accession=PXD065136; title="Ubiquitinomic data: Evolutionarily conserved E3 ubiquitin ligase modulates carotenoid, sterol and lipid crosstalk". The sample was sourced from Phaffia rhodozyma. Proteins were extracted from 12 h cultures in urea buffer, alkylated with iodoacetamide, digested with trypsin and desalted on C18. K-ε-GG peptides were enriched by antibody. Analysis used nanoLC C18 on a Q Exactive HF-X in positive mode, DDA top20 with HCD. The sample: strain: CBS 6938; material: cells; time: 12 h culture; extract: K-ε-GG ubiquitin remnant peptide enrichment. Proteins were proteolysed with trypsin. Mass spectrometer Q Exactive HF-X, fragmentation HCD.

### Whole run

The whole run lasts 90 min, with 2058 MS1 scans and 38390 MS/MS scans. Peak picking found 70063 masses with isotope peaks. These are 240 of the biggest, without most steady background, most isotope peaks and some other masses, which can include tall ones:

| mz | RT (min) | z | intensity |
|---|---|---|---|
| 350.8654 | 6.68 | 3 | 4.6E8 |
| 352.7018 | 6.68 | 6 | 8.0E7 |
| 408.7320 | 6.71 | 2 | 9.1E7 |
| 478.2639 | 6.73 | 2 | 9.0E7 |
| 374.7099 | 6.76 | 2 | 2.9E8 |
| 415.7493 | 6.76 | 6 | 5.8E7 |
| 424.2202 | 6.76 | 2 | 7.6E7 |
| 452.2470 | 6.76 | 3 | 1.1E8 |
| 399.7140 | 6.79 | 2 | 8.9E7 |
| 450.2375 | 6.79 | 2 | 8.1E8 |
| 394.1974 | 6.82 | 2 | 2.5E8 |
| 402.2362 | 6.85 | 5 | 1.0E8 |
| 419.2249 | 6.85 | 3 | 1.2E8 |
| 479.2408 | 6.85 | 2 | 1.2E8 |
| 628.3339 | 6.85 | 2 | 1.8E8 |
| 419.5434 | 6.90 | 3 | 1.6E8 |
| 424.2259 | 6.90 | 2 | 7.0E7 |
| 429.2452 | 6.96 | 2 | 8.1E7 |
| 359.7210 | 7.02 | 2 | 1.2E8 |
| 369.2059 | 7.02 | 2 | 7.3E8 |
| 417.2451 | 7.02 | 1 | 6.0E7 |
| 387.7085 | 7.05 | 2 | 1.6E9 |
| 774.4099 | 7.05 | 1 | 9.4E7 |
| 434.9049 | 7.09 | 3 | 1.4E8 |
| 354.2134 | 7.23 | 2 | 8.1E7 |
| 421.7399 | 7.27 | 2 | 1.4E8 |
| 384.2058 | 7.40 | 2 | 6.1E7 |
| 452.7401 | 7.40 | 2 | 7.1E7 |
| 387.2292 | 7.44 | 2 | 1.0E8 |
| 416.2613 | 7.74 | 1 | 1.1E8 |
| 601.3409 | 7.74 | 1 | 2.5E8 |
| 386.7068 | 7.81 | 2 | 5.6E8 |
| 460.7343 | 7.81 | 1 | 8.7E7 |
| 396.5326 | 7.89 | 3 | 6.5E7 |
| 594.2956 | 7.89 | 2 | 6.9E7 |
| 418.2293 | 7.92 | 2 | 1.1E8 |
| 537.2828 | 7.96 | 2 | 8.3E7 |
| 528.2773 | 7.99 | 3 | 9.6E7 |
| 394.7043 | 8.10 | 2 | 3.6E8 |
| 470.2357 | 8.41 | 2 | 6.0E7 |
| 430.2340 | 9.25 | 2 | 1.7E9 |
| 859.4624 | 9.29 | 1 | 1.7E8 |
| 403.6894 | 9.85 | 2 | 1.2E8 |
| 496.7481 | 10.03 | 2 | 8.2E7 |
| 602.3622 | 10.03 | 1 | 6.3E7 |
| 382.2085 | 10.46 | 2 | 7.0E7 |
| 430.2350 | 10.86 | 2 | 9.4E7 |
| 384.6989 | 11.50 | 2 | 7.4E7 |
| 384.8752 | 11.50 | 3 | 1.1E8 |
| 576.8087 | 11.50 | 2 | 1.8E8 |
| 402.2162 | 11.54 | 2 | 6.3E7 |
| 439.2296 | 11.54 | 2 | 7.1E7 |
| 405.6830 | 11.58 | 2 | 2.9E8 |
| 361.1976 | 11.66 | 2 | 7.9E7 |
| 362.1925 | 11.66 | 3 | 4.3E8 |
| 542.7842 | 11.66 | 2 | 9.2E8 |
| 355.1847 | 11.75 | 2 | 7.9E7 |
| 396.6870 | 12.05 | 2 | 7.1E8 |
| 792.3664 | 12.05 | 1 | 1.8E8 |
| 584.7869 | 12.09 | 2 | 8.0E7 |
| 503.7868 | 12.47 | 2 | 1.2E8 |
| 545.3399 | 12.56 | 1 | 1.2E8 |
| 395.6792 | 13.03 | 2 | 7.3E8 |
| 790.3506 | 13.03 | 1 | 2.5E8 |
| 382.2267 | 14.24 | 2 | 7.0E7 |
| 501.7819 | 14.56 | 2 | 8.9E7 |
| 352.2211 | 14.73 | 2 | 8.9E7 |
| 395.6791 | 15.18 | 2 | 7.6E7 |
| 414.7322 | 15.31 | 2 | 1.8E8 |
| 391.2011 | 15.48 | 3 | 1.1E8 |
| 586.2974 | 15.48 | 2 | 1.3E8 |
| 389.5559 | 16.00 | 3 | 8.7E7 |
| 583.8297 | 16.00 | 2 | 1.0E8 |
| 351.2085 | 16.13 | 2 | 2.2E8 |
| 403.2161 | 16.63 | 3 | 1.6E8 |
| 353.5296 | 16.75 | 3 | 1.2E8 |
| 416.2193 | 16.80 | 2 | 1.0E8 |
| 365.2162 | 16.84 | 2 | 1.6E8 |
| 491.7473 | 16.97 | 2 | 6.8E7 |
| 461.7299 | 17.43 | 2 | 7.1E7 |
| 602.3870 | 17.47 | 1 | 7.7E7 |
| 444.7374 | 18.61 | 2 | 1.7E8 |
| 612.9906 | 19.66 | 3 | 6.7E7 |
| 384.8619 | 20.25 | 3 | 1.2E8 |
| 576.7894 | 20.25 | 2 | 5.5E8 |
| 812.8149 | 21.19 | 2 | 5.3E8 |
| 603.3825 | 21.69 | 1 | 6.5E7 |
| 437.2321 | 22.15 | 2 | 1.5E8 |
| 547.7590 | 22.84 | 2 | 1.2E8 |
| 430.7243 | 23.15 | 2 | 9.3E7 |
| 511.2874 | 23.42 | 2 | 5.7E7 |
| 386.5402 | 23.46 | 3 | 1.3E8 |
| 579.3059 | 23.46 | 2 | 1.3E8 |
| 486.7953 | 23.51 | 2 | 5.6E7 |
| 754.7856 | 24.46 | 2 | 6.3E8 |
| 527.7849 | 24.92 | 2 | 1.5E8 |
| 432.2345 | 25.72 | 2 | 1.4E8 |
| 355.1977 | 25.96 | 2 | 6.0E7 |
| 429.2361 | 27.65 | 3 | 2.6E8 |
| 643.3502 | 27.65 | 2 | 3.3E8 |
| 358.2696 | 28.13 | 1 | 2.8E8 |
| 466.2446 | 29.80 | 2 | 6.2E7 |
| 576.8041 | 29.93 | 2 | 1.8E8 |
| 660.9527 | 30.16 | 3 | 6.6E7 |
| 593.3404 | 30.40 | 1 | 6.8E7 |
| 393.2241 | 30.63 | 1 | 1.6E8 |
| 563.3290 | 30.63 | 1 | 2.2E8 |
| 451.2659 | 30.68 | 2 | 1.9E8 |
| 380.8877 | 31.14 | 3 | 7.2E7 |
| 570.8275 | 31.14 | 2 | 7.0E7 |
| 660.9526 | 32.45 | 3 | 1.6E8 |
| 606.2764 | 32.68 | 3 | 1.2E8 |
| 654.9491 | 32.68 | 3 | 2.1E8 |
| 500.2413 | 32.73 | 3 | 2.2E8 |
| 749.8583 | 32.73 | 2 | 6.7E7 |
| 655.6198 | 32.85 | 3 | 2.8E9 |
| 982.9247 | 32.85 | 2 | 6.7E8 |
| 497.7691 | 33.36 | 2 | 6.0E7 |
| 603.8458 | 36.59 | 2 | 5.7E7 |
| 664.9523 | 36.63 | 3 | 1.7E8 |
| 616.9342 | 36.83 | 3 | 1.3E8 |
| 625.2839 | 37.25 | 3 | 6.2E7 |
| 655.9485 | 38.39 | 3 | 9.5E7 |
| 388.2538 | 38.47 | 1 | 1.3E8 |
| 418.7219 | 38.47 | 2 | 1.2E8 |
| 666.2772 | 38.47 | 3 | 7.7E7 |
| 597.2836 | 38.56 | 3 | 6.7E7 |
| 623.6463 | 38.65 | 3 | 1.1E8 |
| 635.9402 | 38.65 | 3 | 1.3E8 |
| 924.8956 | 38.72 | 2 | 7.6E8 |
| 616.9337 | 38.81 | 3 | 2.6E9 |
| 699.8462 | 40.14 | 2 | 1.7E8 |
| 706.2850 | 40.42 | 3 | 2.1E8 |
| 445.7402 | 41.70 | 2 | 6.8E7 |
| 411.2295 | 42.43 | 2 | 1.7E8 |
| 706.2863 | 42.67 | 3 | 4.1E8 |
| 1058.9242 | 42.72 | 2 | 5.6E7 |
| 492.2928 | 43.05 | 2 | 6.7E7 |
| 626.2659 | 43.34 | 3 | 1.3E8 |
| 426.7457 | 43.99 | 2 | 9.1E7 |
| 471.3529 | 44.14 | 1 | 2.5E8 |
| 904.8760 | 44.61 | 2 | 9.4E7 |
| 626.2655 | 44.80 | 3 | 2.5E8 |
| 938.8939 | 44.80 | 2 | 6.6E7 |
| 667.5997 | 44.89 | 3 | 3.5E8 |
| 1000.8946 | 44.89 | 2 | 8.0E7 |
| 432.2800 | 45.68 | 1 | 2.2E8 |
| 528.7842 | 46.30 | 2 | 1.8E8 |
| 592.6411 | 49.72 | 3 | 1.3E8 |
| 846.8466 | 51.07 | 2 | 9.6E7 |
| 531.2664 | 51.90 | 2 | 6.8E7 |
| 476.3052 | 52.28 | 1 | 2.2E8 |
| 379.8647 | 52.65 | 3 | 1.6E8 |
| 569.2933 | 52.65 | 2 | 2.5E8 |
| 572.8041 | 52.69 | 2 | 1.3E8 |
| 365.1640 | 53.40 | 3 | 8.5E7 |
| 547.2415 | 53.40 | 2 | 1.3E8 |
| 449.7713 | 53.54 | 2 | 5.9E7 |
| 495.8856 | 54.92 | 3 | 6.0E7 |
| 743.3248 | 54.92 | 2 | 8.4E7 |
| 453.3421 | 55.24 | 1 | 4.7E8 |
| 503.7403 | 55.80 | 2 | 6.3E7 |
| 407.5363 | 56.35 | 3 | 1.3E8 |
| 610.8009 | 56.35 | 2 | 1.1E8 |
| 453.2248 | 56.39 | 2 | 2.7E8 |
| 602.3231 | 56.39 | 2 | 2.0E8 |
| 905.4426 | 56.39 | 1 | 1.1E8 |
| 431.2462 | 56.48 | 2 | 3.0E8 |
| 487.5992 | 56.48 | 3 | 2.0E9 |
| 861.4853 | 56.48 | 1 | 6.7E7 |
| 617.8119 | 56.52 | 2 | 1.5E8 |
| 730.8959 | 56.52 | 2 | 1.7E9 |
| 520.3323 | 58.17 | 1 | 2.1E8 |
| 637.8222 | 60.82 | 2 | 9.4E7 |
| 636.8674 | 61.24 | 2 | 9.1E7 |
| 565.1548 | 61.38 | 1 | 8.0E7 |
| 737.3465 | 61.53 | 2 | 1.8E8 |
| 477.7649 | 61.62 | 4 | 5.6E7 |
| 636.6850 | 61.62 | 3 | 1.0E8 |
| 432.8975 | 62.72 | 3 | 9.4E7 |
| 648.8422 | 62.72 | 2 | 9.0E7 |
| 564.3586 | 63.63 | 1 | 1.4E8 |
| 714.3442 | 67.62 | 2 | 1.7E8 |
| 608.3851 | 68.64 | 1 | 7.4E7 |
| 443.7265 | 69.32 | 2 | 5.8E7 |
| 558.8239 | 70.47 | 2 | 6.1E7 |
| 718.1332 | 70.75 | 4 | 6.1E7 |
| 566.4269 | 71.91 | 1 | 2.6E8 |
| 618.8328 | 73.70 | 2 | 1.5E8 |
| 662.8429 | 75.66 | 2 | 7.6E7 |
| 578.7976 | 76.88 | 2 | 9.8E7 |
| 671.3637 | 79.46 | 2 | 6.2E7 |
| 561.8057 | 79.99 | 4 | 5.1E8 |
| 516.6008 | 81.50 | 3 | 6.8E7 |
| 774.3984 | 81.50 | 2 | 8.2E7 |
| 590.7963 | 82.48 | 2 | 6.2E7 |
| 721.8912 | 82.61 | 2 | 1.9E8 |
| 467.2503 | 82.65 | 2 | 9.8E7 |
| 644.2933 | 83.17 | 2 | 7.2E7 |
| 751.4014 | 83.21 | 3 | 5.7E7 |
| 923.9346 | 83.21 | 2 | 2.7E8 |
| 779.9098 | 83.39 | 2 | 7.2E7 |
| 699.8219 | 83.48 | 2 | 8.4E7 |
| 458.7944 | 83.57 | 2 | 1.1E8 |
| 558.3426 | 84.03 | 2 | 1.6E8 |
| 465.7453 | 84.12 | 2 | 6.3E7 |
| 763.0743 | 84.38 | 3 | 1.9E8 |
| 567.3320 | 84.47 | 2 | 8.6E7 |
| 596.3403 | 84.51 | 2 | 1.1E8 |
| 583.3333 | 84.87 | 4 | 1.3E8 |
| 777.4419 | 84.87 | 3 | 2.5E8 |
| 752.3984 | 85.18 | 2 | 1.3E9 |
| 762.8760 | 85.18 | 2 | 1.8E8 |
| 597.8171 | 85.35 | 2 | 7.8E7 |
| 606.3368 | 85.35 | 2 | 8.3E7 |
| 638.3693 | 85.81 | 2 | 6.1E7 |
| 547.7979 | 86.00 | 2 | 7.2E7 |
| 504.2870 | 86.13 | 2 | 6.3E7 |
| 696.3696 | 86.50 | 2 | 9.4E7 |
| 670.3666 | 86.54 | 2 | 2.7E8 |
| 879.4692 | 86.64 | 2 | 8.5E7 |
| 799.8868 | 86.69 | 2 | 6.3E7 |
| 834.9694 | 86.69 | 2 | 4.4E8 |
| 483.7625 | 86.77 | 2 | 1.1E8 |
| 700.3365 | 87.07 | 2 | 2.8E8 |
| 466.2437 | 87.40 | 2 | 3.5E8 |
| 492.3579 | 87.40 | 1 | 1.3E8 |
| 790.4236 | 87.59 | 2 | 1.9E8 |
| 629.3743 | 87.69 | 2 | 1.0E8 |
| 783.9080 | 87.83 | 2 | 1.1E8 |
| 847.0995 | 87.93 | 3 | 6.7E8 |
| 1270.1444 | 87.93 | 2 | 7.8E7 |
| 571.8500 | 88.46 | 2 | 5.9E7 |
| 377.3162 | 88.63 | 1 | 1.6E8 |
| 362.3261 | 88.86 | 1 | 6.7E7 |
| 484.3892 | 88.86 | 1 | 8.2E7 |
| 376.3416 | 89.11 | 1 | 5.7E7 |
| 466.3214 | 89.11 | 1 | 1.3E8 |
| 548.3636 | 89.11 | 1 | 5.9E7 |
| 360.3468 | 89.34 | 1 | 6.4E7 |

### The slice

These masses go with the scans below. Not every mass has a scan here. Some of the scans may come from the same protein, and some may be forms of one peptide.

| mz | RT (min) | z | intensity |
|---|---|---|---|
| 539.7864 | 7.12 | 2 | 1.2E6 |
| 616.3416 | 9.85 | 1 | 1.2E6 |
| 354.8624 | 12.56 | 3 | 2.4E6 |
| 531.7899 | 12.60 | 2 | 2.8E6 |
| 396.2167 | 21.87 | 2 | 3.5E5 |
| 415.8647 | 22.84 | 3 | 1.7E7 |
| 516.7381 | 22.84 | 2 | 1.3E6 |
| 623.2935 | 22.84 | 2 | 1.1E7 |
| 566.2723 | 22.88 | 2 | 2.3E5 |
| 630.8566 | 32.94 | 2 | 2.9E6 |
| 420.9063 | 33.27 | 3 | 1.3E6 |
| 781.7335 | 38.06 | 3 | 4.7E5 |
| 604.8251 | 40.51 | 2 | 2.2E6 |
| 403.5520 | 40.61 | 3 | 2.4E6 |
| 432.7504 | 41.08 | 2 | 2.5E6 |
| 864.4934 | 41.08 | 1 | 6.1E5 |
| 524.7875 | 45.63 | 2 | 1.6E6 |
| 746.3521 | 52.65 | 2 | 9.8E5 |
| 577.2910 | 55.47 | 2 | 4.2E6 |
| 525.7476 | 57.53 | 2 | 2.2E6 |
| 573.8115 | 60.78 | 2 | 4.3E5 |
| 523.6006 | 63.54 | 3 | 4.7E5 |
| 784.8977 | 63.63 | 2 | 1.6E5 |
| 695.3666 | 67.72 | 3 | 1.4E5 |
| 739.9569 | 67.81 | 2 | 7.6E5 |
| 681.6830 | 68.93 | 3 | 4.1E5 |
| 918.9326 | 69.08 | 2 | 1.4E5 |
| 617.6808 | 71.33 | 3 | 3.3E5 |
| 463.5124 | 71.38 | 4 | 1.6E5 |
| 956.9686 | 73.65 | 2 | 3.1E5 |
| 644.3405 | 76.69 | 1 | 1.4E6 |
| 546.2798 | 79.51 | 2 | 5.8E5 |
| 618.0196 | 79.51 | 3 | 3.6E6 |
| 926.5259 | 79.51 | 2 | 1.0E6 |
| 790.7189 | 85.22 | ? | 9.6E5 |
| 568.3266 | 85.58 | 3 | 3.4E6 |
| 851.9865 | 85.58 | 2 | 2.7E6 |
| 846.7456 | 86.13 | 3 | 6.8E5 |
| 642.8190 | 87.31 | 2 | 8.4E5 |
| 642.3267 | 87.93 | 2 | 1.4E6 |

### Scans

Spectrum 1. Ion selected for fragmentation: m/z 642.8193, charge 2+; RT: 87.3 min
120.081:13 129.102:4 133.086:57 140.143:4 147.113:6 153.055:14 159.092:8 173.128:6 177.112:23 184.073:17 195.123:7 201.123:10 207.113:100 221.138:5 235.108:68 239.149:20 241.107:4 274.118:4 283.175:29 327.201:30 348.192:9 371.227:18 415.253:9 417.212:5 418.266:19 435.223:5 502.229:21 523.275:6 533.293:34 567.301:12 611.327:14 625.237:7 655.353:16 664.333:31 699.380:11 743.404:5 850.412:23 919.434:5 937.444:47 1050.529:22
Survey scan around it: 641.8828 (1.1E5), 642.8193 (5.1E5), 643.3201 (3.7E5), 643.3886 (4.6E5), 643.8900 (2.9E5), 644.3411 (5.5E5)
Possible sequences:
* SFLSWMN[+0.9840]GTIK (99%)
Labelled peaks:
207.113  a2
235.108  b2
937.444  y8
533.293  y5
664.333  y6
850.412  y7
1050.529  y9
418.266  y4
120.081  immonium F
201.123  internal LS
348.192  b3
159.092  immonium W
173.128  internal LS-CO
147.113  y1
435.223  b4
417.212  b4-H2O
919.434  y8-H2O
129.102  y1-H2O
274.118  internal SW

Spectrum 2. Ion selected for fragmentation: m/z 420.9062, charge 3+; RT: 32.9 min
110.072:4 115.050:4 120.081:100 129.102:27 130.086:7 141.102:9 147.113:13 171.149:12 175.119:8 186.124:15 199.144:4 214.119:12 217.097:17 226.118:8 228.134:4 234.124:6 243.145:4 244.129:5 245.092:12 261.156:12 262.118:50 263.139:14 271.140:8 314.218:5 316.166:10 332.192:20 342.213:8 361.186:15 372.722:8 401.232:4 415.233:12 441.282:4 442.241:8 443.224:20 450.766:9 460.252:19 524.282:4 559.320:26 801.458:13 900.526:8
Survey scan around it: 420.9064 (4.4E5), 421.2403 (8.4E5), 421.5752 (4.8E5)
Possible sequences:
* FNVVK[+114.0429]VQANK (99%)
Labelled peaks:
120.081  immonium F
262.118  b2
129.102  y1-H2O
559.320  y5
332.192  y3
443.224  b4-NH3
460.252  b4
186.124  internal NV-CO
361.186  b3
801.458  b6
147.113  y1
261.156  y2
245.092  b2-NH3
415.233  parent-NH3^3
214.119  internal NV
171.149  internal VV-CO
450.766  y7^2
442.241  b4-H2O
342.213  internal VK[+114.0429]
900.526  y7
130.086  y1-NH3
234.124  a2
314.218  internal VK[+114.0429]-CO
244.129  y2-NH3
228.134  internal VQ
401.232  b6^2
199.144  internal VV
441.282  internal VVK[+114.0429]
243.145  y2-H2O

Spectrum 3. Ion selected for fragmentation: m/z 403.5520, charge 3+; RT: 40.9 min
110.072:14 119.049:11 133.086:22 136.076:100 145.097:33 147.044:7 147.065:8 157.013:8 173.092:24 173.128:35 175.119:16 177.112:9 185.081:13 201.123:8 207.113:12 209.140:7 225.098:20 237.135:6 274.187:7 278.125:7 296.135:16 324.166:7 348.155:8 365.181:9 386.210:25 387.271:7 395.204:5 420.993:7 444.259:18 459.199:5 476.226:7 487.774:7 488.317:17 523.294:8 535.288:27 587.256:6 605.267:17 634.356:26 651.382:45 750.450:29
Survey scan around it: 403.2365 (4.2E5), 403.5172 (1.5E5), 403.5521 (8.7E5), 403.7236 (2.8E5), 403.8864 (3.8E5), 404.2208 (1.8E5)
Possible sequences:
* YASHVYTLVR (99%)
Labelled peaks:
136.076  immonium Y
651.382  y5
750.450  y6
634.356  y5-NH3
225.098  internal SH
444.259  y7^2
488.317  y4
175.119  y1
296.135  internal ASH
110.072  immonium H
207.113  a2
523.294  y9^2
209.140  internal HV-CO
274.187  y2
487.774  y8^2
324.166  internal SHV
387.271  y3
278.125  internal ASH-H2O
237.135  internal HV
459.199  b4
395.204  internal ASHV

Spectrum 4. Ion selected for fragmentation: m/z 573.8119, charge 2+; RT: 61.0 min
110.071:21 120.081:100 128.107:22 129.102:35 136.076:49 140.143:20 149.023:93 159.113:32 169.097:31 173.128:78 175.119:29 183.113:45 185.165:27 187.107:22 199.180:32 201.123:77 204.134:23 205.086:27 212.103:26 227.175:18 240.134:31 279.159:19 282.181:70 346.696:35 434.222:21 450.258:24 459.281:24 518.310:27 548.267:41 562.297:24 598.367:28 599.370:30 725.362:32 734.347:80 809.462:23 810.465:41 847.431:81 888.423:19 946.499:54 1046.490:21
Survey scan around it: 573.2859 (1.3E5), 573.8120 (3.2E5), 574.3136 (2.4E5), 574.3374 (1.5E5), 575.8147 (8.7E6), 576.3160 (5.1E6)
Possible sequences:
* VTVLWNTEGK (99%)
Labelled peaks:
847.431  y7
734.347  y6
173.128  a2
201.123  b2
282.181  b3-H2O
946.499  y8
183.113  b2-H2O
548.267  y5
129.102  y1-H2O
204.134  y2
187.107  y2-NH3
434.222  y4

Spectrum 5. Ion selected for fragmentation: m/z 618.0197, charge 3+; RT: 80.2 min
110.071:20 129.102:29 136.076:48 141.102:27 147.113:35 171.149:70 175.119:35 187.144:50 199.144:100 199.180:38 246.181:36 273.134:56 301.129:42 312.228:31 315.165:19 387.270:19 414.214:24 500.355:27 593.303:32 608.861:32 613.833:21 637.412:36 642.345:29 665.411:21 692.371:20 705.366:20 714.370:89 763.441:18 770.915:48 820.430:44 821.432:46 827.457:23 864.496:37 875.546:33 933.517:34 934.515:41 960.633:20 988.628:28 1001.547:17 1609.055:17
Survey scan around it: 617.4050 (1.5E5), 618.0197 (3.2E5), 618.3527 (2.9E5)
Possible sequences:
* VVIIGSGPAGHTAAIYLGR (99%)
Labelled peaks:
199.144  b2
714.370  y15^2
171.149  a2
136.076  immonium Y
770.915  y16^2
864.496  y8
175.119  y1
312.228  b3
642.345  y13^2
827.457  y17^2
613.833  y12^2
110.071  immonium H
705.366  y15-H2O^2
315.165  internal IGSG
763.441  y7
1001.547  y9

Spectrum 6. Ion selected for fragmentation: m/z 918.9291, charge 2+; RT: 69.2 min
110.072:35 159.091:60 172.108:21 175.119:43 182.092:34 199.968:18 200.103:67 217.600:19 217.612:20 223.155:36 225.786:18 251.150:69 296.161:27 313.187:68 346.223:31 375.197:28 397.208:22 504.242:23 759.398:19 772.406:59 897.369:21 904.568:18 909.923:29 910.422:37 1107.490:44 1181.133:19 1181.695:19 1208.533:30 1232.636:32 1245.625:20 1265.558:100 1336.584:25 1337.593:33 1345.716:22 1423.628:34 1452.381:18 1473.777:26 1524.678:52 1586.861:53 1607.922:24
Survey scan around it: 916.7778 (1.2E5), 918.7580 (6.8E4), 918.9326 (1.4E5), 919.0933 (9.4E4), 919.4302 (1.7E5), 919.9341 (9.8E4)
Possible sequences:
* QAITSAGTGC[+57.0215]MAALEAER (99%)
Labelled peaks:
1265.558  y12
313.187  b3
200.103  b2
1524.678  y15
1107.490  y10
175.119  y1
910.422  parent-NH3^2
182.092  b2-H2O
1423.628  y14
1337.593  y13+i
1208.533  y11
909.923  parent-H2O^2
375.197  y3
296.161  b3-NH3
1336.584  y13
504.242  y4
397.208  b4-NH3
172.108  a2
759.398  y7

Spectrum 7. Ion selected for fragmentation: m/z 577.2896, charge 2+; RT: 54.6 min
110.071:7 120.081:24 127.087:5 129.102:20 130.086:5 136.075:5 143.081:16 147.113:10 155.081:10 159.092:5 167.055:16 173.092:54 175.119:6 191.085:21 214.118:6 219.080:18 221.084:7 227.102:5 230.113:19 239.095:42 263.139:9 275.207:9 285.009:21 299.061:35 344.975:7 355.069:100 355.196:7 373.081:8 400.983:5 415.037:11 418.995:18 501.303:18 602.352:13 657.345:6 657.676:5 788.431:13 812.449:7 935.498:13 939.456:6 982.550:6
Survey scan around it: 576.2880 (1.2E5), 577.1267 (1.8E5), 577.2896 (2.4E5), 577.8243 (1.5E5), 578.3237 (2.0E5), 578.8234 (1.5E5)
Possible sequences:
* SMFWTPEKK (99%)
Labelled peaks:
120.081  immonium F
191.085  a2
129.102  y1-H2O
501.303  y4
219.080  b2
602.352  y5
935.498  y7
788.431  y6
147.113  y1
275.207  y2
355.196  internal PEK
159.092  immonium W
130.086  y1-NH3

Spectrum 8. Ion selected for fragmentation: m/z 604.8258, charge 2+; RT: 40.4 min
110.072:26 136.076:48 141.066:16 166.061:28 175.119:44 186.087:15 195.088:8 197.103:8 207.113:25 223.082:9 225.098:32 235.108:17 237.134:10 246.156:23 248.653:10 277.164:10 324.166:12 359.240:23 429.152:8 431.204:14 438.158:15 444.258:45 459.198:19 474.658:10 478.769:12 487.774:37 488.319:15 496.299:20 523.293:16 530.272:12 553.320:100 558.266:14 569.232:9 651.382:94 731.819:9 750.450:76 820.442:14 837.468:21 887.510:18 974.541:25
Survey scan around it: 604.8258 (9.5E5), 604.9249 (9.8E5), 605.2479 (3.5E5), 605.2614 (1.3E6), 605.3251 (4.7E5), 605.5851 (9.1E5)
The same neutral mass as scan 3, at another charge. Shared peaks include that scan's b4, y1, y4, y5, y6, y7^2, y8^2 and y9^2.
Possible sequences:
* YASHVYTLVR (99%)
Labelled peaks:
651.382  y5
750.450  y6
136.076  immonium Y
444.258  y7^2
175.119  y1
487.774  y8^2
225.098  internal SH
110.072  immonium H
207.113  a2
974.541  y8
459.198  b4
887.510  y7
235.108  b2
523.293  y9^2
488.319  y4
431.204  a4
558.266  b5
324.166  internal SHV
530.272  a5
478.769  y8-H2O^2
237.134  internal HV
197.103  internal SH-CO

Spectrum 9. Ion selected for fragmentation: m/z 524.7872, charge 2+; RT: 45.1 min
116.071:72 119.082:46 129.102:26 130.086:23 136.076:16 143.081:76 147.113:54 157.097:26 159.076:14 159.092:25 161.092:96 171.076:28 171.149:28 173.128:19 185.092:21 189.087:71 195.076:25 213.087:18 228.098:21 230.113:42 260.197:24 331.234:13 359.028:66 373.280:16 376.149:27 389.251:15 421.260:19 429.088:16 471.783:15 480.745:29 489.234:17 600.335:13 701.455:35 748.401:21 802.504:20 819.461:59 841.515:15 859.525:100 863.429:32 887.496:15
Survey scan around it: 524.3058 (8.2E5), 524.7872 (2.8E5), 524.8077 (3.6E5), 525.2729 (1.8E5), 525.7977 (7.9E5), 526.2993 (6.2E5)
Possible sequences:
* TQPDYILAK (90%)
Labelled peaks:
819.461  y7
147.113  y1
230.113  b2
129.102  y1-H2O
130.086  y1-NH3
213.087  b2-NH3
136.076  immonium Y
331.234  y3
Probable second peptide in the scan: STGTTNLLIK (2+), giving b2 189.087, y2 260.197, y3 373.280, y6 701.455, y7 802.504, y8 859.525

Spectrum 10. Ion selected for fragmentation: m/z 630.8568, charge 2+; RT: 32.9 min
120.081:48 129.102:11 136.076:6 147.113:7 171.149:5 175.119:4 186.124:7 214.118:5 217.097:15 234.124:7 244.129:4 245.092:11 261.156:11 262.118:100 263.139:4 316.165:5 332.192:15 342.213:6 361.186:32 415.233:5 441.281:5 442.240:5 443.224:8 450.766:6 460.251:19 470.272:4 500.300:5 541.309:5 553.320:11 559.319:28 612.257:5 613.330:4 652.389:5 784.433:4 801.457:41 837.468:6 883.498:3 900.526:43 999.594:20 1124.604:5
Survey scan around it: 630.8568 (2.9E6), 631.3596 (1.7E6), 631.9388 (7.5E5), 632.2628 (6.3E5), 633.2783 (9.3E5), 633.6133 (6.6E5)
The same neutral mass as scan 2, in a different charge state and at about the same time. Shared peaks include that scan's b4, b6, y1, y2, y3, y5, y7 and y7^2.
Possible sequences:
* FNVVK[+114.0429]VQANK (99%)
Labelled peaks:
262.118  b2
120.081  immonium F
900.526  y7
801.457  b6
361.186  b3
559.319  y5
999.594  y8
460.251  b4
332.192  y3
245.092  b2-NH3
129.102  y1-H2O
261.156  y2
443.224  b4-NH3
147.113  y1
234.124  a2
186.124  internal NV-CO
450.766  y7^2
342.213  internal VK[+114.0429]
441.281  internal VVK[+114.0429]
214.118  internal NV
500.300  y8^2
442.240  b4-H2O
541.309  internal K[+114.0429]VQA
470.272  internal K[+114.0429]VQ
784.433  b6-NH3
244.129  y2-NH3
883.498  y7-NH3

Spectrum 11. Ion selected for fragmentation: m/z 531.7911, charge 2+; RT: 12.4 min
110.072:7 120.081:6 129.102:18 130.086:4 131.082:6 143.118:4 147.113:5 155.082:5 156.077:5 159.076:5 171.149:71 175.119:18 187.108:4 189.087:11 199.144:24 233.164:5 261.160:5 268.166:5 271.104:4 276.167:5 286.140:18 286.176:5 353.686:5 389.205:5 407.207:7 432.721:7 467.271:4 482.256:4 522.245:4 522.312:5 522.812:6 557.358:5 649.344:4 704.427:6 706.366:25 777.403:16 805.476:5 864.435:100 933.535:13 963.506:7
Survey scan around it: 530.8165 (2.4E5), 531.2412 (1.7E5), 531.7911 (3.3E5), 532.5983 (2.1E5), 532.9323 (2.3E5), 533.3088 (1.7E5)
Possible sequences:
* VVSAGK[+114.0429]MTR (99%)
Labelled peaks:
864.435  y7
171.149  a2
706.366  y5
199.144  b2
175.119  y1
777.403  y6
432.721  y7^2
407.207  y3
963.506  y8
131.082  internal SA-CO
389.205  y6^2
353.686  y5^2
286.176  b3
276.167  y2
268.166  b3-H2O
159.076  internal SA
649.344  y4
482.256  y8^2
187.108  internal VS

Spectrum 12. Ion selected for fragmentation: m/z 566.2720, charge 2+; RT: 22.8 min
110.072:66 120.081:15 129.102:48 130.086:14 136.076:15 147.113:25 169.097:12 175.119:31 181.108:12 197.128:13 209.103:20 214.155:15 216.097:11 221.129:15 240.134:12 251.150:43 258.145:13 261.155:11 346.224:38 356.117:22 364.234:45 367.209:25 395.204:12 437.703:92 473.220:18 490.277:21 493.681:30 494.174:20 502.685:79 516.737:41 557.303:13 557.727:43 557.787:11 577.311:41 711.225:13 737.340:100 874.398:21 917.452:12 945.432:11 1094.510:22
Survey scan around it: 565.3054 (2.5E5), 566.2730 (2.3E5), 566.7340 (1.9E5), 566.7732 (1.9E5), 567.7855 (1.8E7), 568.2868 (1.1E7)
Possible sequences:
* VSAHC[+57.0215]SPAFR (99%)
Labelled peaks:
737.340  y6
437.703  y7^2
110.072  immonium H
577.311  y5
516.737  y9^2
175.119  y1
367.209  a4
874.398  y7
490.277  y4
209.103  internal AH
473.220  y8^2
120.081  immonium F
258.145  b3
395.204  b4
240.134  b3-H2O
169.097  b2-H2O
181.108  internal AH-CO
945.432  y8

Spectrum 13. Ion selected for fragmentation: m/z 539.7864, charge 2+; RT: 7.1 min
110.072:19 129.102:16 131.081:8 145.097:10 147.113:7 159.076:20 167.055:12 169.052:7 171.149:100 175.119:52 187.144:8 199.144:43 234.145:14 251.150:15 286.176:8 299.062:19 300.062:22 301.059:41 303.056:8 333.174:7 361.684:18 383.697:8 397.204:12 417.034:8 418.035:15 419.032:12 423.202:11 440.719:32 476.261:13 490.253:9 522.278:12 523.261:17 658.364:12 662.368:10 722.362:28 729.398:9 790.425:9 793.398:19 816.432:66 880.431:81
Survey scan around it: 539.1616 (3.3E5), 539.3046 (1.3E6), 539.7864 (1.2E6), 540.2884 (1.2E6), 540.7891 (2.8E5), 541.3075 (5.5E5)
Compared with scan 11, this peptide measures about 15.99 Da heavier. The peaks in common include scan 11's b2, b3 and y1. Moved by the same mass, divided by the ion's charge: scan 11's y3 to 423.202, y5 to 722.362, y5^2 to 361.684, y6 to 793.398, y6^2 to 397.204.
Possible sequences:
* VVSAGK[+114.0429]M[+15.9949]TR (99%)
Labelled peaks:
171.149  a2
880.431  y7
816.432  y7-CH4SO
175.119  y1
199.144  b2
440.719  y7^2
722.362  y5
159.076  internal SA
793.398  y6
361.684  y5^2
658.364  y5-CH4SO
397.204  y6^2
423.202  y3
490.253  y8^2
729.398  y6-CH4SO
131.081  internal SA-CO
286.176  b3
333.174  y4^2

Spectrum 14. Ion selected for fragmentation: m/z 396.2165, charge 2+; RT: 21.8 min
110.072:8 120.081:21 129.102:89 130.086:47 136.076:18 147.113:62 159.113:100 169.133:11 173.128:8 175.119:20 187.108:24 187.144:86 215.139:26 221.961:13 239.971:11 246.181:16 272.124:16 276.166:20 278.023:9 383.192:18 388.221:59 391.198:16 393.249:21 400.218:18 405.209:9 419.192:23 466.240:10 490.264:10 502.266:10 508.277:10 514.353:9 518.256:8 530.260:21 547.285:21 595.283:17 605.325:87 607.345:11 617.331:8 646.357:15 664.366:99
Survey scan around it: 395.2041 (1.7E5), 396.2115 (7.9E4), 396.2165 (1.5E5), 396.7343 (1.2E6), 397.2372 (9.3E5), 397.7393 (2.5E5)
Possible sequences:
* SVSLETR (95%)
Labelled peaks:
159.113  a2
605.325  y5
187.108  b2
175.119  y1
276.166  y2
405.209  y3
Probable second peptide in the scan: KGVDFVK (2+), giving y1 147.113, y2 246.181, y3 393.249, b4 400.218, y4 508.277, b5 547.285, y5 607.345, b6 646.357, y6 664.366

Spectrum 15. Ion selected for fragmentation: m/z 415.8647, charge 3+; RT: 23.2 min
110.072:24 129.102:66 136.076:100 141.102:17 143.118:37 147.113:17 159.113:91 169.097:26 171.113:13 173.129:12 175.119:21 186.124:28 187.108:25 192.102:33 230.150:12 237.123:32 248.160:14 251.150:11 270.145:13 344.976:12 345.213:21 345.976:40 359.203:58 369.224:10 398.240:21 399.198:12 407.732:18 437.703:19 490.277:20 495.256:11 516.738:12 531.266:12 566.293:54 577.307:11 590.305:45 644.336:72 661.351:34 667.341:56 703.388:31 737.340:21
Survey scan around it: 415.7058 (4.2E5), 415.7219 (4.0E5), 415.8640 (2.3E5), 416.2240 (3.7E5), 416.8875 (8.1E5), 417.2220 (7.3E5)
Against scan 12, the neutral mass is about 114.04 Da heavier. The peaks in common include that scan's y1, y4, y5, y6, y7^2 and y9^2.
Possible sequences:
* NVSAHC[+57.0215]SPAFR (90%)
Labelled peaks:
186.124  a2
110.072  immonium H
175.119  y1
737.340  y6
490.277  y4
437.703  y7^2
516.738  y9^2
577.307  y5

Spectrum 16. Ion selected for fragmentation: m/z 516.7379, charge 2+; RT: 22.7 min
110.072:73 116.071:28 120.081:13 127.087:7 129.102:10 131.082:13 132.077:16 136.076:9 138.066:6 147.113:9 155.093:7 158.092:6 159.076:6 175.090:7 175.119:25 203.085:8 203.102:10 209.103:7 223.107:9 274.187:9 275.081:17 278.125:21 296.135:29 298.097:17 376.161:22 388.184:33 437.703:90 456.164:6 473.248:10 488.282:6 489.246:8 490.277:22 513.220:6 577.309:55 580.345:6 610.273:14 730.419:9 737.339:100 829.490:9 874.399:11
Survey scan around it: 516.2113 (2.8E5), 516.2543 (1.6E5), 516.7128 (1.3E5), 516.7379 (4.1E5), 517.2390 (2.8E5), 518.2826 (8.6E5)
Against scan 12, this peptide measures about 99.07 Da lighter. Shared peaks include that scan's y1, y4, y5, y6, y7 and y7^2. Moved by the same mass: scan 12's b3 to 159.076 (b2 here), b4 to 296.135 (b3 here).
Possible sequences:
* SAHC[+57.0215]SPAFR (99%)
Labelled peaks:
737.339  y6
437.703  y7^2
110.072  immonium H
577.309  y5
296.135  b3
175.119  y1
490.277  y4
278.125  b3-H2O
298.097  internal HC[+57.0215]
120.081  immonium F
131.082  a2
874.399  y7
473.248  y4-NH3
209.103  internal AH
158.092  y1-NH3
159.076  b2
456.164  b4

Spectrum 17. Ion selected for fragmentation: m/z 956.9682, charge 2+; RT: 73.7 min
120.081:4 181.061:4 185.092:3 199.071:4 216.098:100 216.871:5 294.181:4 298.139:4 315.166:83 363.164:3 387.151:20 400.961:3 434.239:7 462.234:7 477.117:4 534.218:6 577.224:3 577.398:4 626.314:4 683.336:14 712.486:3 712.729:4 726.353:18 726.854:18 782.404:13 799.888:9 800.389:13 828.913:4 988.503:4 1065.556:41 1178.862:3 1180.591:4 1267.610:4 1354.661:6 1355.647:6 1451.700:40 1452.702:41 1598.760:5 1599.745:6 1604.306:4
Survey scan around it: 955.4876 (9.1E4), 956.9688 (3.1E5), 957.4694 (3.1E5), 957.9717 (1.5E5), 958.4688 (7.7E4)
Possible sequences:
* SQVFPSSDPSVVGSSSAFK (99%)
Labelled peaks:
216.098  b2
315.166  b3
1065.556  y11
1452.702  y15+i
1451.700  y15
387.151  internal PSSD
726.854  y15^2+i
726.353  y15^2
683.336  y7
782.404  y8
800.389  y16^2+i
799.888  y16^2
462.234  b4
434.239  y4-H2O
1598.760  y16
120.081  immonium F
298.139  b3-NH3
1267.610  y13
1180.591  y12
199.071  b2-NH3
626.314  y6
294.181  y2
185.092  internal PS

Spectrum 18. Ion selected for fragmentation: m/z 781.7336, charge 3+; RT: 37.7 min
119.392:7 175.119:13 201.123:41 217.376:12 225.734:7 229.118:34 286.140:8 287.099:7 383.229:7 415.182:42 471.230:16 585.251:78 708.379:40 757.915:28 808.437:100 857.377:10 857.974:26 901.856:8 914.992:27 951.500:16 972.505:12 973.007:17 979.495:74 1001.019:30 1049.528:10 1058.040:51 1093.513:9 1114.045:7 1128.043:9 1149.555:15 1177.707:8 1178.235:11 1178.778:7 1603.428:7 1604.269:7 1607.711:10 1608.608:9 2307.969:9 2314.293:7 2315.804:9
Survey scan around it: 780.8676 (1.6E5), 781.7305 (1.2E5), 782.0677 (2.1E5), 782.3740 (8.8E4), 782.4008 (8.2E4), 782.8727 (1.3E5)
Possible sequences:
* VENGDNVTVGQC[+57.0215]RPLSK[+114.0429]TVR (90%)
Labelled peaks:
808.437  y13^2
1058.040  y18^2
201.123  a2
708.379  y11^2
229.118  b2
1001.019  y17^2
757.915  y12^2
914.992  y15^2
857.974  y14^2
973.007  y16^2+i
175.119  y1
972.505  y16^2
1049.528  y18-NH3^2
287.099  internal NGD
1114.045  y19-NH3^2

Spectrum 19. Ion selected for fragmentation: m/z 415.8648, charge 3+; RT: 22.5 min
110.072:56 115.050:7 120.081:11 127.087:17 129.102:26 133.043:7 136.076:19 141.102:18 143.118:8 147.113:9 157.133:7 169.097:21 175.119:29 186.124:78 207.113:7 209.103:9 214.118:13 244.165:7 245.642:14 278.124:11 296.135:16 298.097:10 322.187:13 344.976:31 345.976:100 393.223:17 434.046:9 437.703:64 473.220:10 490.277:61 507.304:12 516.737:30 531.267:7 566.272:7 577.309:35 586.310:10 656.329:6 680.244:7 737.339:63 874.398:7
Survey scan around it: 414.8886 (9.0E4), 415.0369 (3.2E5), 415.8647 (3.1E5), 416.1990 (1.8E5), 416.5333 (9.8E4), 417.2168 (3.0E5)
Same precursor as scan 15. The peaks in common include that scan's y1, y4, y5, y6, y7^2 and y9^2.
Possible sequences:
* NVSAHC[+57.0215]SPAFR (99%)
Labelled peaks:
186.124  a2
437.703  y7^2
737.339  y6
490.277  y4
110.072  immonium H
577.309  y5
516.737  y9^2
175.119  y1
169.097  internal PA
141.102  internal PA-CO
393.223  y3
296.135  internal SAH
245.642  y4^2
214.118  b2
322.187  y2
278.124  internal SAH-H2O
120.081  immonium F
473.220  y8^2
298.097  internal HC[+57.0215]
209.103  internal AH
874.398  y7
133.043  immonium C(cam)
566.272  y10^2

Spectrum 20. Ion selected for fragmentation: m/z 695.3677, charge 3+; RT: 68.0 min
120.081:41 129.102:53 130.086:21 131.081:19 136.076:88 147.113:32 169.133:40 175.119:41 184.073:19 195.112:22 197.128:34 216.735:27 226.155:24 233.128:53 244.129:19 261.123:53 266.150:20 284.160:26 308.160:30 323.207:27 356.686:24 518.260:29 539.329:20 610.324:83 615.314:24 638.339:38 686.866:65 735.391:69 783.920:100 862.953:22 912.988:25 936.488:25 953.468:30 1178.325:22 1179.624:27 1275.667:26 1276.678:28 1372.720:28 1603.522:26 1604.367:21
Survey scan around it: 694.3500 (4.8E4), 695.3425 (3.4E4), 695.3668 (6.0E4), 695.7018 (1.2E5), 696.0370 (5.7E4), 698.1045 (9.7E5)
Possible sequences:
* YPVSAPPPPPKPDQFGYVK (90%)
Labelled peaks:
783.920  y14^2
136.076  immonium Y
735.391  y13^2
686.866  y12^2
129.102  y1-H2O
261.123  b2
233.128  a2
120.081  immonium F
169.133  internal PV-CO
638.339  y11^2
197.128  internal PV
147.113  y1
953.468  y8
518.260  b5
1372.720  y12
1276.678  y11+i
323.207  internal PPK
1275.667  y11
284.160  internal PVS
615.314  b6
226.155  internal PK
862.953  y16^2
195.112  internal PP
130.086  y1-NH3
266.150  internal APP

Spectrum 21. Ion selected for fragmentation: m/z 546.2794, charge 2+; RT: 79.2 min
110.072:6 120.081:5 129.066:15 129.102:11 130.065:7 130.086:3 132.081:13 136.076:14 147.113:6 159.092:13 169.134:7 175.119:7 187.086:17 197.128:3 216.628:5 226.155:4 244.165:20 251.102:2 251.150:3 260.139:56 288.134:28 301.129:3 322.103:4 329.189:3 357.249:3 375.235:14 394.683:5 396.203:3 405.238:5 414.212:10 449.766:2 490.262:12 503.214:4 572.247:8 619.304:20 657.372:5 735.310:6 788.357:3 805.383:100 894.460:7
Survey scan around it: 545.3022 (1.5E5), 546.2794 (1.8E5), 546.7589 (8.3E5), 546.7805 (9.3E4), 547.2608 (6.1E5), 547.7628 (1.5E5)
Possible sequences:
* [+43.0058]-DYLHYIPK (80%)
Labelled peaks:
244.165  y2
136.076  immonium Y
129.102  y1-H2O
572.247  b4
735.310  b5
147.113  y1
110.072  immonium H
657.372  y5
226.155  y2-H2O
322.103  b2
329.189  y5^2
130.086  y1-NH3
357.249  y3

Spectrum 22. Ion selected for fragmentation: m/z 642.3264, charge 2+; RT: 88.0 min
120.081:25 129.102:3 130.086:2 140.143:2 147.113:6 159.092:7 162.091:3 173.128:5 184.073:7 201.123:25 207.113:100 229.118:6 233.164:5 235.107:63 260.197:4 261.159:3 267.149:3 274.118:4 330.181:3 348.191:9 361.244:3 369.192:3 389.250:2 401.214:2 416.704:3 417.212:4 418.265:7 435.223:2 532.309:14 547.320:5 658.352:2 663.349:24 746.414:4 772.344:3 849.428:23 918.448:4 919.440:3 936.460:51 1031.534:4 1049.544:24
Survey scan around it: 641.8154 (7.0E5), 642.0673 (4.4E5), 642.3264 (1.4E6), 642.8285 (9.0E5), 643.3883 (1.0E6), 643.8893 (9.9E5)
Against scan 1, this peptide measures about 0.99 Da lighter. The peaks in common include scan 1's b2, b3, b4, y1 and y4. Shifted by that mass: scan 1's y5 to 532.309, y6 to 663.349, y7 to 849.428, y8 to 936.460, y9 to 1049.544.
Possible sequences:
* SFLSWMNGTIK (99%)
Labelled peaks:
207.113  a2
235.107  b2
936.460  y8
201.123  internal LS
120.081  immonium F
663.349  y6
1049.544  y9
849.428  y7
532.309  y5
348.191  b3
159.092  immonium W
418.265  y4
147.113  y1
173.128  internal LS-CO
233.164  internal FL-CO
918.448  y8-H2O
417.212  b4-H2O
1031.534  y9-H2O
274.118  internal SW
260.197  y2
330.181  b3-H2O
416.704  y7-NH3^2
261.159  internal FL
129.102  y1-H2O
361.244  y3
919.440  y8-NH3
435.223  b4
130.086  y1-NH3

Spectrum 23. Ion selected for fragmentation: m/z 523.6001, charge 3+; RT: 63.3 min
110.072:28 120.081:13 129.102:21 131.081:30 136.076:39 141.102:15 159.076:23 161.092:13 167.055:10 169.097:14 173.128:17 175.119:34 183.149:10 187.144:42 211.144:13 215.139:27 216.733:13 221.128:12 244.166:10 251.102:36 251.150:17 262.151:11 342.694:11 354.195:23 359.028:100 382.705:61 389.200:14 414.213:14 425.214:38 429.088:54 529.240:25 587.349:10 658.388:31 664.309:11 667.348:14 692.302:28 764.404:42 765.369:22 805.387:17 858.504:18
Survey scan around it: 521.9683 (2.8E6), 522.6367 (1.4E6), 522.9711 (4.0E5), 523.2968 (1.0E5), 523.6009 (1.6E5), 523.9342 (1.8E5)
Possible sequences:
* DYLHYIPK[+114.0429]YSR (99%)
Labelled peaks:
382.705  y5^2
764.404  y5
136.076  immonium Y
425.214  y3
251.102  a2
175.119  y1
692.302  b5
110.072  immonium H
529.240  b4
805.387  b6
414.213  internal YLH
667.348  y4
664.309  a5
262.151  y2

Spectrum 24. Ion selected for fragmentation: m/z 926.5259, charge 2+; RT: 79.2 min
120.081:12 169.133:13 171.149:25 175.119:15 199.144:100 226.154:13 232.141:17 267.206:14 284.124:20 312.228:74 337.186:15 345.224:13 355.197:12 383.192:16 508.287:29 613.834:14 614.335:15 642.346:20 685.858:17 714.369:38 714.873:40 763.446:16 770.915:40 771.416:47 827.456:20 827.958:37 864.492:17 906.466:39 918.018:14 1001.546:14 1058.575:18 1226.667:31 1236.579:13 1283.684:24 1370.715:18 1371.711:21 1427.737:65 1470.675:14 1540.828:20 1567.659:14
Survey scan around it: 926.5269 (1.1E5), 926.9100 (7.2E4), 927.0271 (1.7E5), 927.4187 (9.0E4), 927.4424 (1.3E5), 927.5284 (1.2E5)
Same neutral mass as scan 5, at another charge. Recurring here: that scan's y7, y8, y9, y12^2, y13^2, y15^2, y16^2 and y17^2.
Possible sequences:
* VVIIGSGPAGHTAAIYLGR (99%)
Labelled peaks:
199.144  b2
312.228  b3
1427.737  y15
771.416  y16^2+i
770.915  y16^2
714.873  y15^2+i
714.369  y15^2
827.958  y17^2+i
1226.667  y12
508.287  y4
171.149  a2
1283.684  y13
1371.711  y14+i
827.456  y17^2
1540.828  y16
642.346  y13^2
1370.715  y14
1058.575  y10
232.141  y2
685.858  y14^2
864.492  y8
763.446  y7
175.119  y1
614.335  y12^2+i
918.018  parent-NH3^2
1001.546  y9
613.834  y12^2
345.224  y3

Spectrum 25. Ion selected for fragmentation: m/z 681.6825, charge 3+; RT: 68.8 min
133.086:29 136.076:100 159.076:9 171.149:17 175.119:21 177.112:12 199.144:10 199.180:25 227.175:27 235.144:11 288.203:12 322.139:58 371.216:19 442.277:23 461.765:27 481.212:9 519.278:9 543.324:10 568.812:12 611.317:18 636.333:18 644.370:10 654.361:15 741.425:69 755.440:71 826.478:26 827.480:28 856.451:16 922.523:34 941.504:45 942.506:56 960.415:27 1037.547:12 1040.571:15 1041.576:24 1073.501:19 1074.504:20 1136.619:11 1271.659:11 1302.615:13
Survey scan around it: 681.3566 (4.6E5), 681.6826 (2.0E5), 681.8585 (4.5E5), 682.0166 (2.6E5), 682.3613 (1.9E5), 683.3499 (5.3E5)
Possible sequences:
* TRWESENGLLDPTTPVAR as its M+1 isotope (90%)
Labelled peaks:
741.425  y7
960.415  b8
442.277  y4
175.119  y1
1074.504  b9+i
1073.501  b9
371.216  y7^2
856.451  y8
543.324  y5
644.370  y6

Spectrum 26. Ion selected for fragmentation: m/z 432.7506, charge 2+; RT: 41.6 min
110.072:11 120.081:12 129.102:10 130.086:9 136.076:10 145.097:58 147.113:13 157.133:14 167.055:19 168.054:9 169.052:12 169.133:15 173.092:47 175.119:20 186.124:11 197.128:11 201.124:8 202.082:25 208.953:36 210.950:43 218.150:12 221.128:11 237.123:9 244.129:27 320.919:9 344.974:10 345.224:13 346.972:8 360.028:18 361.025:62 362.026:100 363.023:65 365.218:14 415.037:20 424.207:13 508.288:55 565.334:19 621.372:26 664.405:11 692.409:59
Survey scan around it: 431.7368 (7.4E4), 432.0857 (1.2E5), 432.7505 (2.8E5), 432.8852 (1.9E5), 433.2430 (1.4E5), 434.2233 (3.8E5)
Relative to scan 24, the neutral mass is about 987.55 Da lighter. Recurring here: that scan's y1, y3 and y4.
Possible sequences:
* TAAIYLGR (99%)
Labelled peaks:
692.409  y6
145.097  a2
508.288  y4
173.092  b2
244.129  b3
621.372  y5
175.119  y1
345.224  y3
136.076  immonium Y

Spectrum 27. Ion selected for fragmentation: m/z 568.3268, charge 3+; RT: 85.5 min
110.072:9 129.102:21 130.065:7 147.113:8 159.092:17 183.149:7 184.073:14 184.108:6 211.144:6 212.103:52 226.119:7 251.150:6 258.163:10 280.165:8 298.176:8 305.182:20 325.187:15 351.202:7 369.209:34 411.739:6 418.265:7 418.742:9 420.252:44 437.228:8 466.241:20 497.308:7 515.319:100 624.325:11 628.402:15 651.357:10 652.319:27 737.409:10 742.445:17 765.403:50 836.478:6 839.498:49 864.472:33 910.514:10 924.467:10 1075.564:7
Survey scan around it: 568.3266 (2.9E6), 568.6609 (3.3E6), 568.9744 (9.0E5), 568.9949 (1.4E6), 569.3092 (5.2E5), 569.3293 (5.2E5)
Possible sequences:
* SQLHWLVPNIPLSAK (99%)
Labelled peaks:
515.319  y5
212.103  internal PN
765.403  b6
839.498  y8
420.252  y8^2
864.472  b7
652.319  b5
129.102  y1-H2O
305.182  y3
466.241  b4
742.445  y7
159.092  immonium W
628.402  y6
325.187  internal PNI
624.325  a5
258.163  y5^2
737.409  a6
110.072  immonium H
147.113  y1
280.165  internal PLS-H2O
298.176  internal PLS
437.228  internal LHW
418.265  y4
183.149  internal IP-CO
1075.564  b9
497.308  y5-H2O
411.739  y8-NH3^2
184.108  internal PN-CO
836.478  a7
211.144  internal IP
251.150  internal LH

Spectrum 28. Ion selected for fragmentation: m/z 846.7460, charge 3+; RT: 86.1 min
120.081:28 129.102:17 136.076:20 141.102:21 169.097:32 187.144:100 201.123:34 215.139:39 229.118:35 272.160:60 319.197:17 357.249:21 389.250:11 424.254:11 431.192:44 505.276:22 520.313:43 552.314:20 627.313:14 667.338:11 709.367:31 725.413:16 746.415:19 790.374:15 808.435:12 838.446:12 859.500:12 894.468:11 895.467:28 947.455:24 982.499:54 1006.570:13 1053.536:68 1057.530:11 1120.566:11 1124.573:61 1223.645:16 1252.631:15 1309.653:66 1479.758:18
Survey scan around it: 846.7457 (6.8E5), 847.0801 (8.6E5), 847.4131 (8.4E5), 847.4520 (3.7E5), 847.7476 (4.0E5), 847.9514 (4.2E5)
Possible sequences:
* TIPAFDPVYFSNEYNIDYNKK (90%)
Labelled peaks:
187.144  a2
431.192  internal PAFD
215.139  b2
120.081  immonium F
947.455  y15^2
136.076  immonium Y
552.314  y4
129.102  y1-H2O
627.313  b6-H2O
389.250  y3
1057.530  y8
894.468  y7
667.338  y5
Probable second peptide in the scan: TLGLGQAASSVGFWATK (2+), giving b3 272.160, y3 319.197, y4 505.276, y6 709.367, y7 808.435, y8 895.467, y9 982.499, y10 1053.536, y11 1124.573, y12 1252.631, y13 1309.653, y15 1479.758

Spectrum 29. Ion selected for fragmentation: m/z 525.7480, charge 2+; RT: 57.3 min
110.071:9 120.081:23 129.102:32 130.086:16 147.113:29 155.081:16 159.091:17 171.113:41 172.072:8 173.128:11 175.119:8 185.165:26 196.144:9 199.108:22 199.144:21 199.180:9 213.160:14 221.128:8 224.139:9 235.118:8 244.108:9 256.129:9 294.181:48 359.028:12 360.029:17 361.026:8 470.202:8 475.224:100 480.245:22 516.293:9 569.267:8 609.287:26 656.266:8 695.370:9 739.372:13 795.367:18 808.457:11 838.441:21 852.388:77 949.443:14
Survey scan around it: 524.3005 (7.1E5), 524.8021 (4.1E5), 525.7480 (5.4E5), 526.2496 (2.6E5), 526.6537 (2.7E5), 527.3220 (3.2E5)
Possible sequences:
* TPGWEGEFK (99%)
Labelled peaks:
475.224  y8^2
852.388  y7
294.181  y2
171.113  a2
129.102  y1-H2O
147.113  y1
609.287  y5
120.081  immonium F
199.108  b2
480.245  y4
795.367  y6
159.091  immonium W
130.086  y1-NH3
155.081  internal PG
949.443  y8
244.108  internal GW
256.129  b3
470.202  internal PGWE
656.266  internal PGWEGE

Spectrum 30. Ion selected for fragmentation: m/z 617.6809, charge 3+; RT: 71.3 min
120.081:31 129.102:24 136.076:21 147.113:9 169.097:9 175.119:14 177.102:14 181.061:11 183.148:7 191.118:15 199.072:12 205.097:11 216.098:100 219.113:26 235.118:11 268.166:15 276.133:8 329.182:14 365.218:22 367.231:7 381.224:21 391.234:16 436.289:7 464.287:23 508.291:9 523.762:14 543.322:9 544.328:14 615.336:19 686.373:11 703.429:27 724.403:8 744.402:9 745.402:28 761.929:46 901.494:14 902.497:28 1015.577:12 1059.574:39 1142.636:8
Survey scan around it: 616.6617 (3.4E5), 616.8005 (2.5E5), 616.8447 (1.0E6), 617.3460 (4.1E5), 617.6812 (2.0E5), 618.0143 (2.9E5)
Possible sequences:
* SQLPPAVVPYLAPHPHK (90%)
Labelled peaks:
216.098  b2
761.929  y14^2
1059.574  y9
129.102  y1-H2O
464.287  internal PPAVV
365.218  internal PPAV
381.224  y3
136.076  immonium Y
615.336  y5
268.166  internal PAV
191.118  y3^2
329.182  b3
199.072  b2-NH3
235.118  internal PH
686.373  y6
508.291  y14^3
147.113  y1
169.097  internal PA
367.231  internal PAVV

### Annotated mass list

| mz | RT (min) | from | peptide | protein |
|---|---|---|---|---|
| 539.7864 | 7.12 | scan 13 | VVSAGK[+114.0429]M[+15.9949]TR | 40s ribosomal protein s11 (A0A0F7SWC9) |
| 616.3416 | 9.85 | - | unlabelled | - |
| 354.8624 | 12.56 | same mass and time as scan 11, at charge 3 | VVSAGK[+114.0429]MTR | 40s ribosomal protein s11 (A0A0F7SWC9) |
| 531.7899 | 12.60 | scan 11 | VVSAGK[+114.0429]MTR | 40s ribosomal protein s11 (A0A0F7SWC9) |
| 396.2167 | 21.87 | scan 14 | SVSLETR | Uncharacterized protein (A0A0F7SL28) |
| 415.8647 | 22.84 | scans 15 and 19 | NVSAHC[+57.0215]SPAFR | 40s ribosomal protein s11 (A0A0F7SWC9) |
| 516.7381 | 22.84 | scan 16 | SAHC[+57.0215]SPAFR | 40s ribosomal protein s11 (A0A0F7SWC9) |
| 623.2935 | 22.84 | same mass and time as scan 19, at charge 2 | NVSAHC[+57.0215]SPAFR | 40s ribosomal protein s11 (A0A0F7SWC9) |
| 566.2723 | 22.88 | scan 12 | VSAHC[+57.0215]SPAFR | 40s ribosomal protein s11 (A0A0F7SWC9) |
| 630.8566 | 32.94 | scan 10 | FNVVK[+114.0429]VQANK | 40s ribosomal protein s11 (A0A0F7SWC9) |
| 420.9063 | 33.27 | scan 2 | FNVVK[+114.0429]VQANK | 40s ribosomal protein s11 (A0A0F7SWC9) |
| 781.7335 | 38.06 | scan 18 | VENGDNVTVGQC[+57.0215]RPLSK[+114.0429]TVR | 40s ribosomal protein s11 (A0A0F7SWC9) |
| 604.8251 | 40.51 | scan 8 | YASHVYTLVR | Thioredoxin reductase (A0A0F7SW89) |
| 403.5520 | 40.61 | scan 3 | YASHVYTLVR | Thioredoxin reductase (A0A0F7SW89) |
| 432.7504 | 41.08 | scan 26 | TAAIYLGR | Thioredoxin reductase (A0A0F7SW89) |
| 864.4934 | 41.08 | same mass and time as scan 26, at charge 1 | TAAIYLGR | Thioredoxin reductase (A0A0F7SW89) |
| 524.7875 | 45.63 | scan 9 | TQPDYILAK | Uncharacterized protein (A0A0F7SL28) |
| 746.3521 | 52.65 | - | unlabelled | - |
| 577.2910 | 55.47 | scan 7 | SMFWTPEKK | Phosphatidylethanolamine binding protein (A0A0F7SSZ6) |
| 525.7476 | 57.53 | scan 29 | TPGWEGEFK | Phosphatidylethanolamine binding protein (A0A0F7SSZ6) |
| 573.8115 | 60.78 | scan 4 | VTVLWNTEGK | Thioredoxin reductase (A0A0F7SW89) |
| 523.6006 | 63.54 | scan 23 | DYLHYIPK[+114.0429]YSR | 40s ribosomal protein s11 (A0A0F7SWC9) |
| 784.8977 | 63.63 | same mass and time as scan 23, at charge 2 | DYLHYIPK[+114.0429]YSR | 40s ribosomal protein s11 (A0A0F7SWC9) |
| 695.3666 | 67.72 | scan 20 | YPVSAPPPPPKPDQFGYVK | Phosphatidylethanolamine binding protein (A0A0F7SSZ6) |
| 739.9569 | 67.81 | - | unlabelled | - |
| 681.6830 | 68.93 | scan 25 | TRWESENGLLDPTTPVAR as its M+1 isotope | Phosphatidylethanolamine binding protein (A0A0F7SSZ6) |
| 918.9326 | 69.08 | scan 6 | QAITSAGTGC[+57.0215]MAALEAER | Thioredoxin reductase (A0A0F7SW89) |
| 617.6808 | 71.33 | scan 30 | SQLPPAVVPYLAPHPHK | Phosphatidylethanolamine binding protein (A0A0F7SSZ6) |
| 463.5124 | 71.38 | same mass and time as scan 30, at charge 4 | SQLPPAVVPYLAPHPHK | Phosphatidylethanolamine binding protein (A0A0F7SSZ6) |
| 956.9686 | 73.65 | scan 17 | SQVFPSSDPSVVGSSSAFK | Phosphatidylethanolamine binding protein (A0A0F7SSZ6) |
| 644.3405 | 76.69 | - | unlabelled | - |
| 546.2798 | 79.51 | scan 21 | [+43.0058]-DYLHYIPK (uncertain) | 40s ribosomal protein s11 (A0A0F7SWC9), if the peptide is right |
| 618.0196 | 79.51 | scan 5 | VVIIGSGPAGHTAAIYLGR | Thioredoxin reductase (A0A0F7SW89) |
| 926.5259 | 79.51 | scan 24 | VVIIGSGPAGHTAAIYLGR | Thioredoxin reductase (A0A0F7SW89) |
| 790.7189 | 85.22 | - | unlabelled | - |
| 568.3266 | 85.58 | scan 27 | SQLHWLVPNIPLSAK | Phosphatidylethanolamine binding protein (A0A0F7SSZ6) |
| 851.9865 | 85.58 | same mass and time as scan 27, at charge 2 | SQLHWLVPNIPLSAK | Phosphatidylethanolamine binding protein (A0A0F7SSZ6) |
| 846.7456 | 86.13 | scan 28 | TIPAFDPVYFSNEYNIDYNKK | Uncharacterized protein (A0A0F7SL28) |
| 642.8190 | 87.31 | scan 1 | SFLSWMN[+0.9840]GTIK | Uncharacterized protein (A0A0F7SL28) |
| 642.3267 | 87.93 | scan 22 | SFLSWMNGTIK | Uncharacterized protein (A0A0F7SL28) |

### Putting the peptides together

- Scans 1, 9, 14, 22 and 28: 4 peptides of Uncharacterized protein (A0A0F7SL28, Phaffia rhodozyma). These scans cover residues 176-196, 291-301, 455-463 and 498-504 of its 586 residues.
- Scans 2, 10, 11, 12, 13, 15, 16, 18, 19 and 23: 7 peptides of 40s ribosomal protein s11 (A0A0F7SWC9, Phaffia rhodozyma). These scans cover residues 175-183, 190-200 and 207-247 of its 256 residues. Scan 21 may belong here too.
- Scans 3, 4, 5, 6, 8, 24 and 26: 5 peptides of Thioredoxin reductase (A0A0F7SW89, Phaffia rhodozyma). These scans cover residues 33-51, 205-214, 234-243 and 325-342 of its 363 residues.
- Scans 7, 17, 20, 25, 27, 29 and 30: 7 peptides of Phosphatidylethanolamine binding protein (A0A0F7SSZ6, Phaffia rhodozyma). These scans cover residues 137-154, 199-217, 281-331, 420-428 and 454-462 of its 490 residues.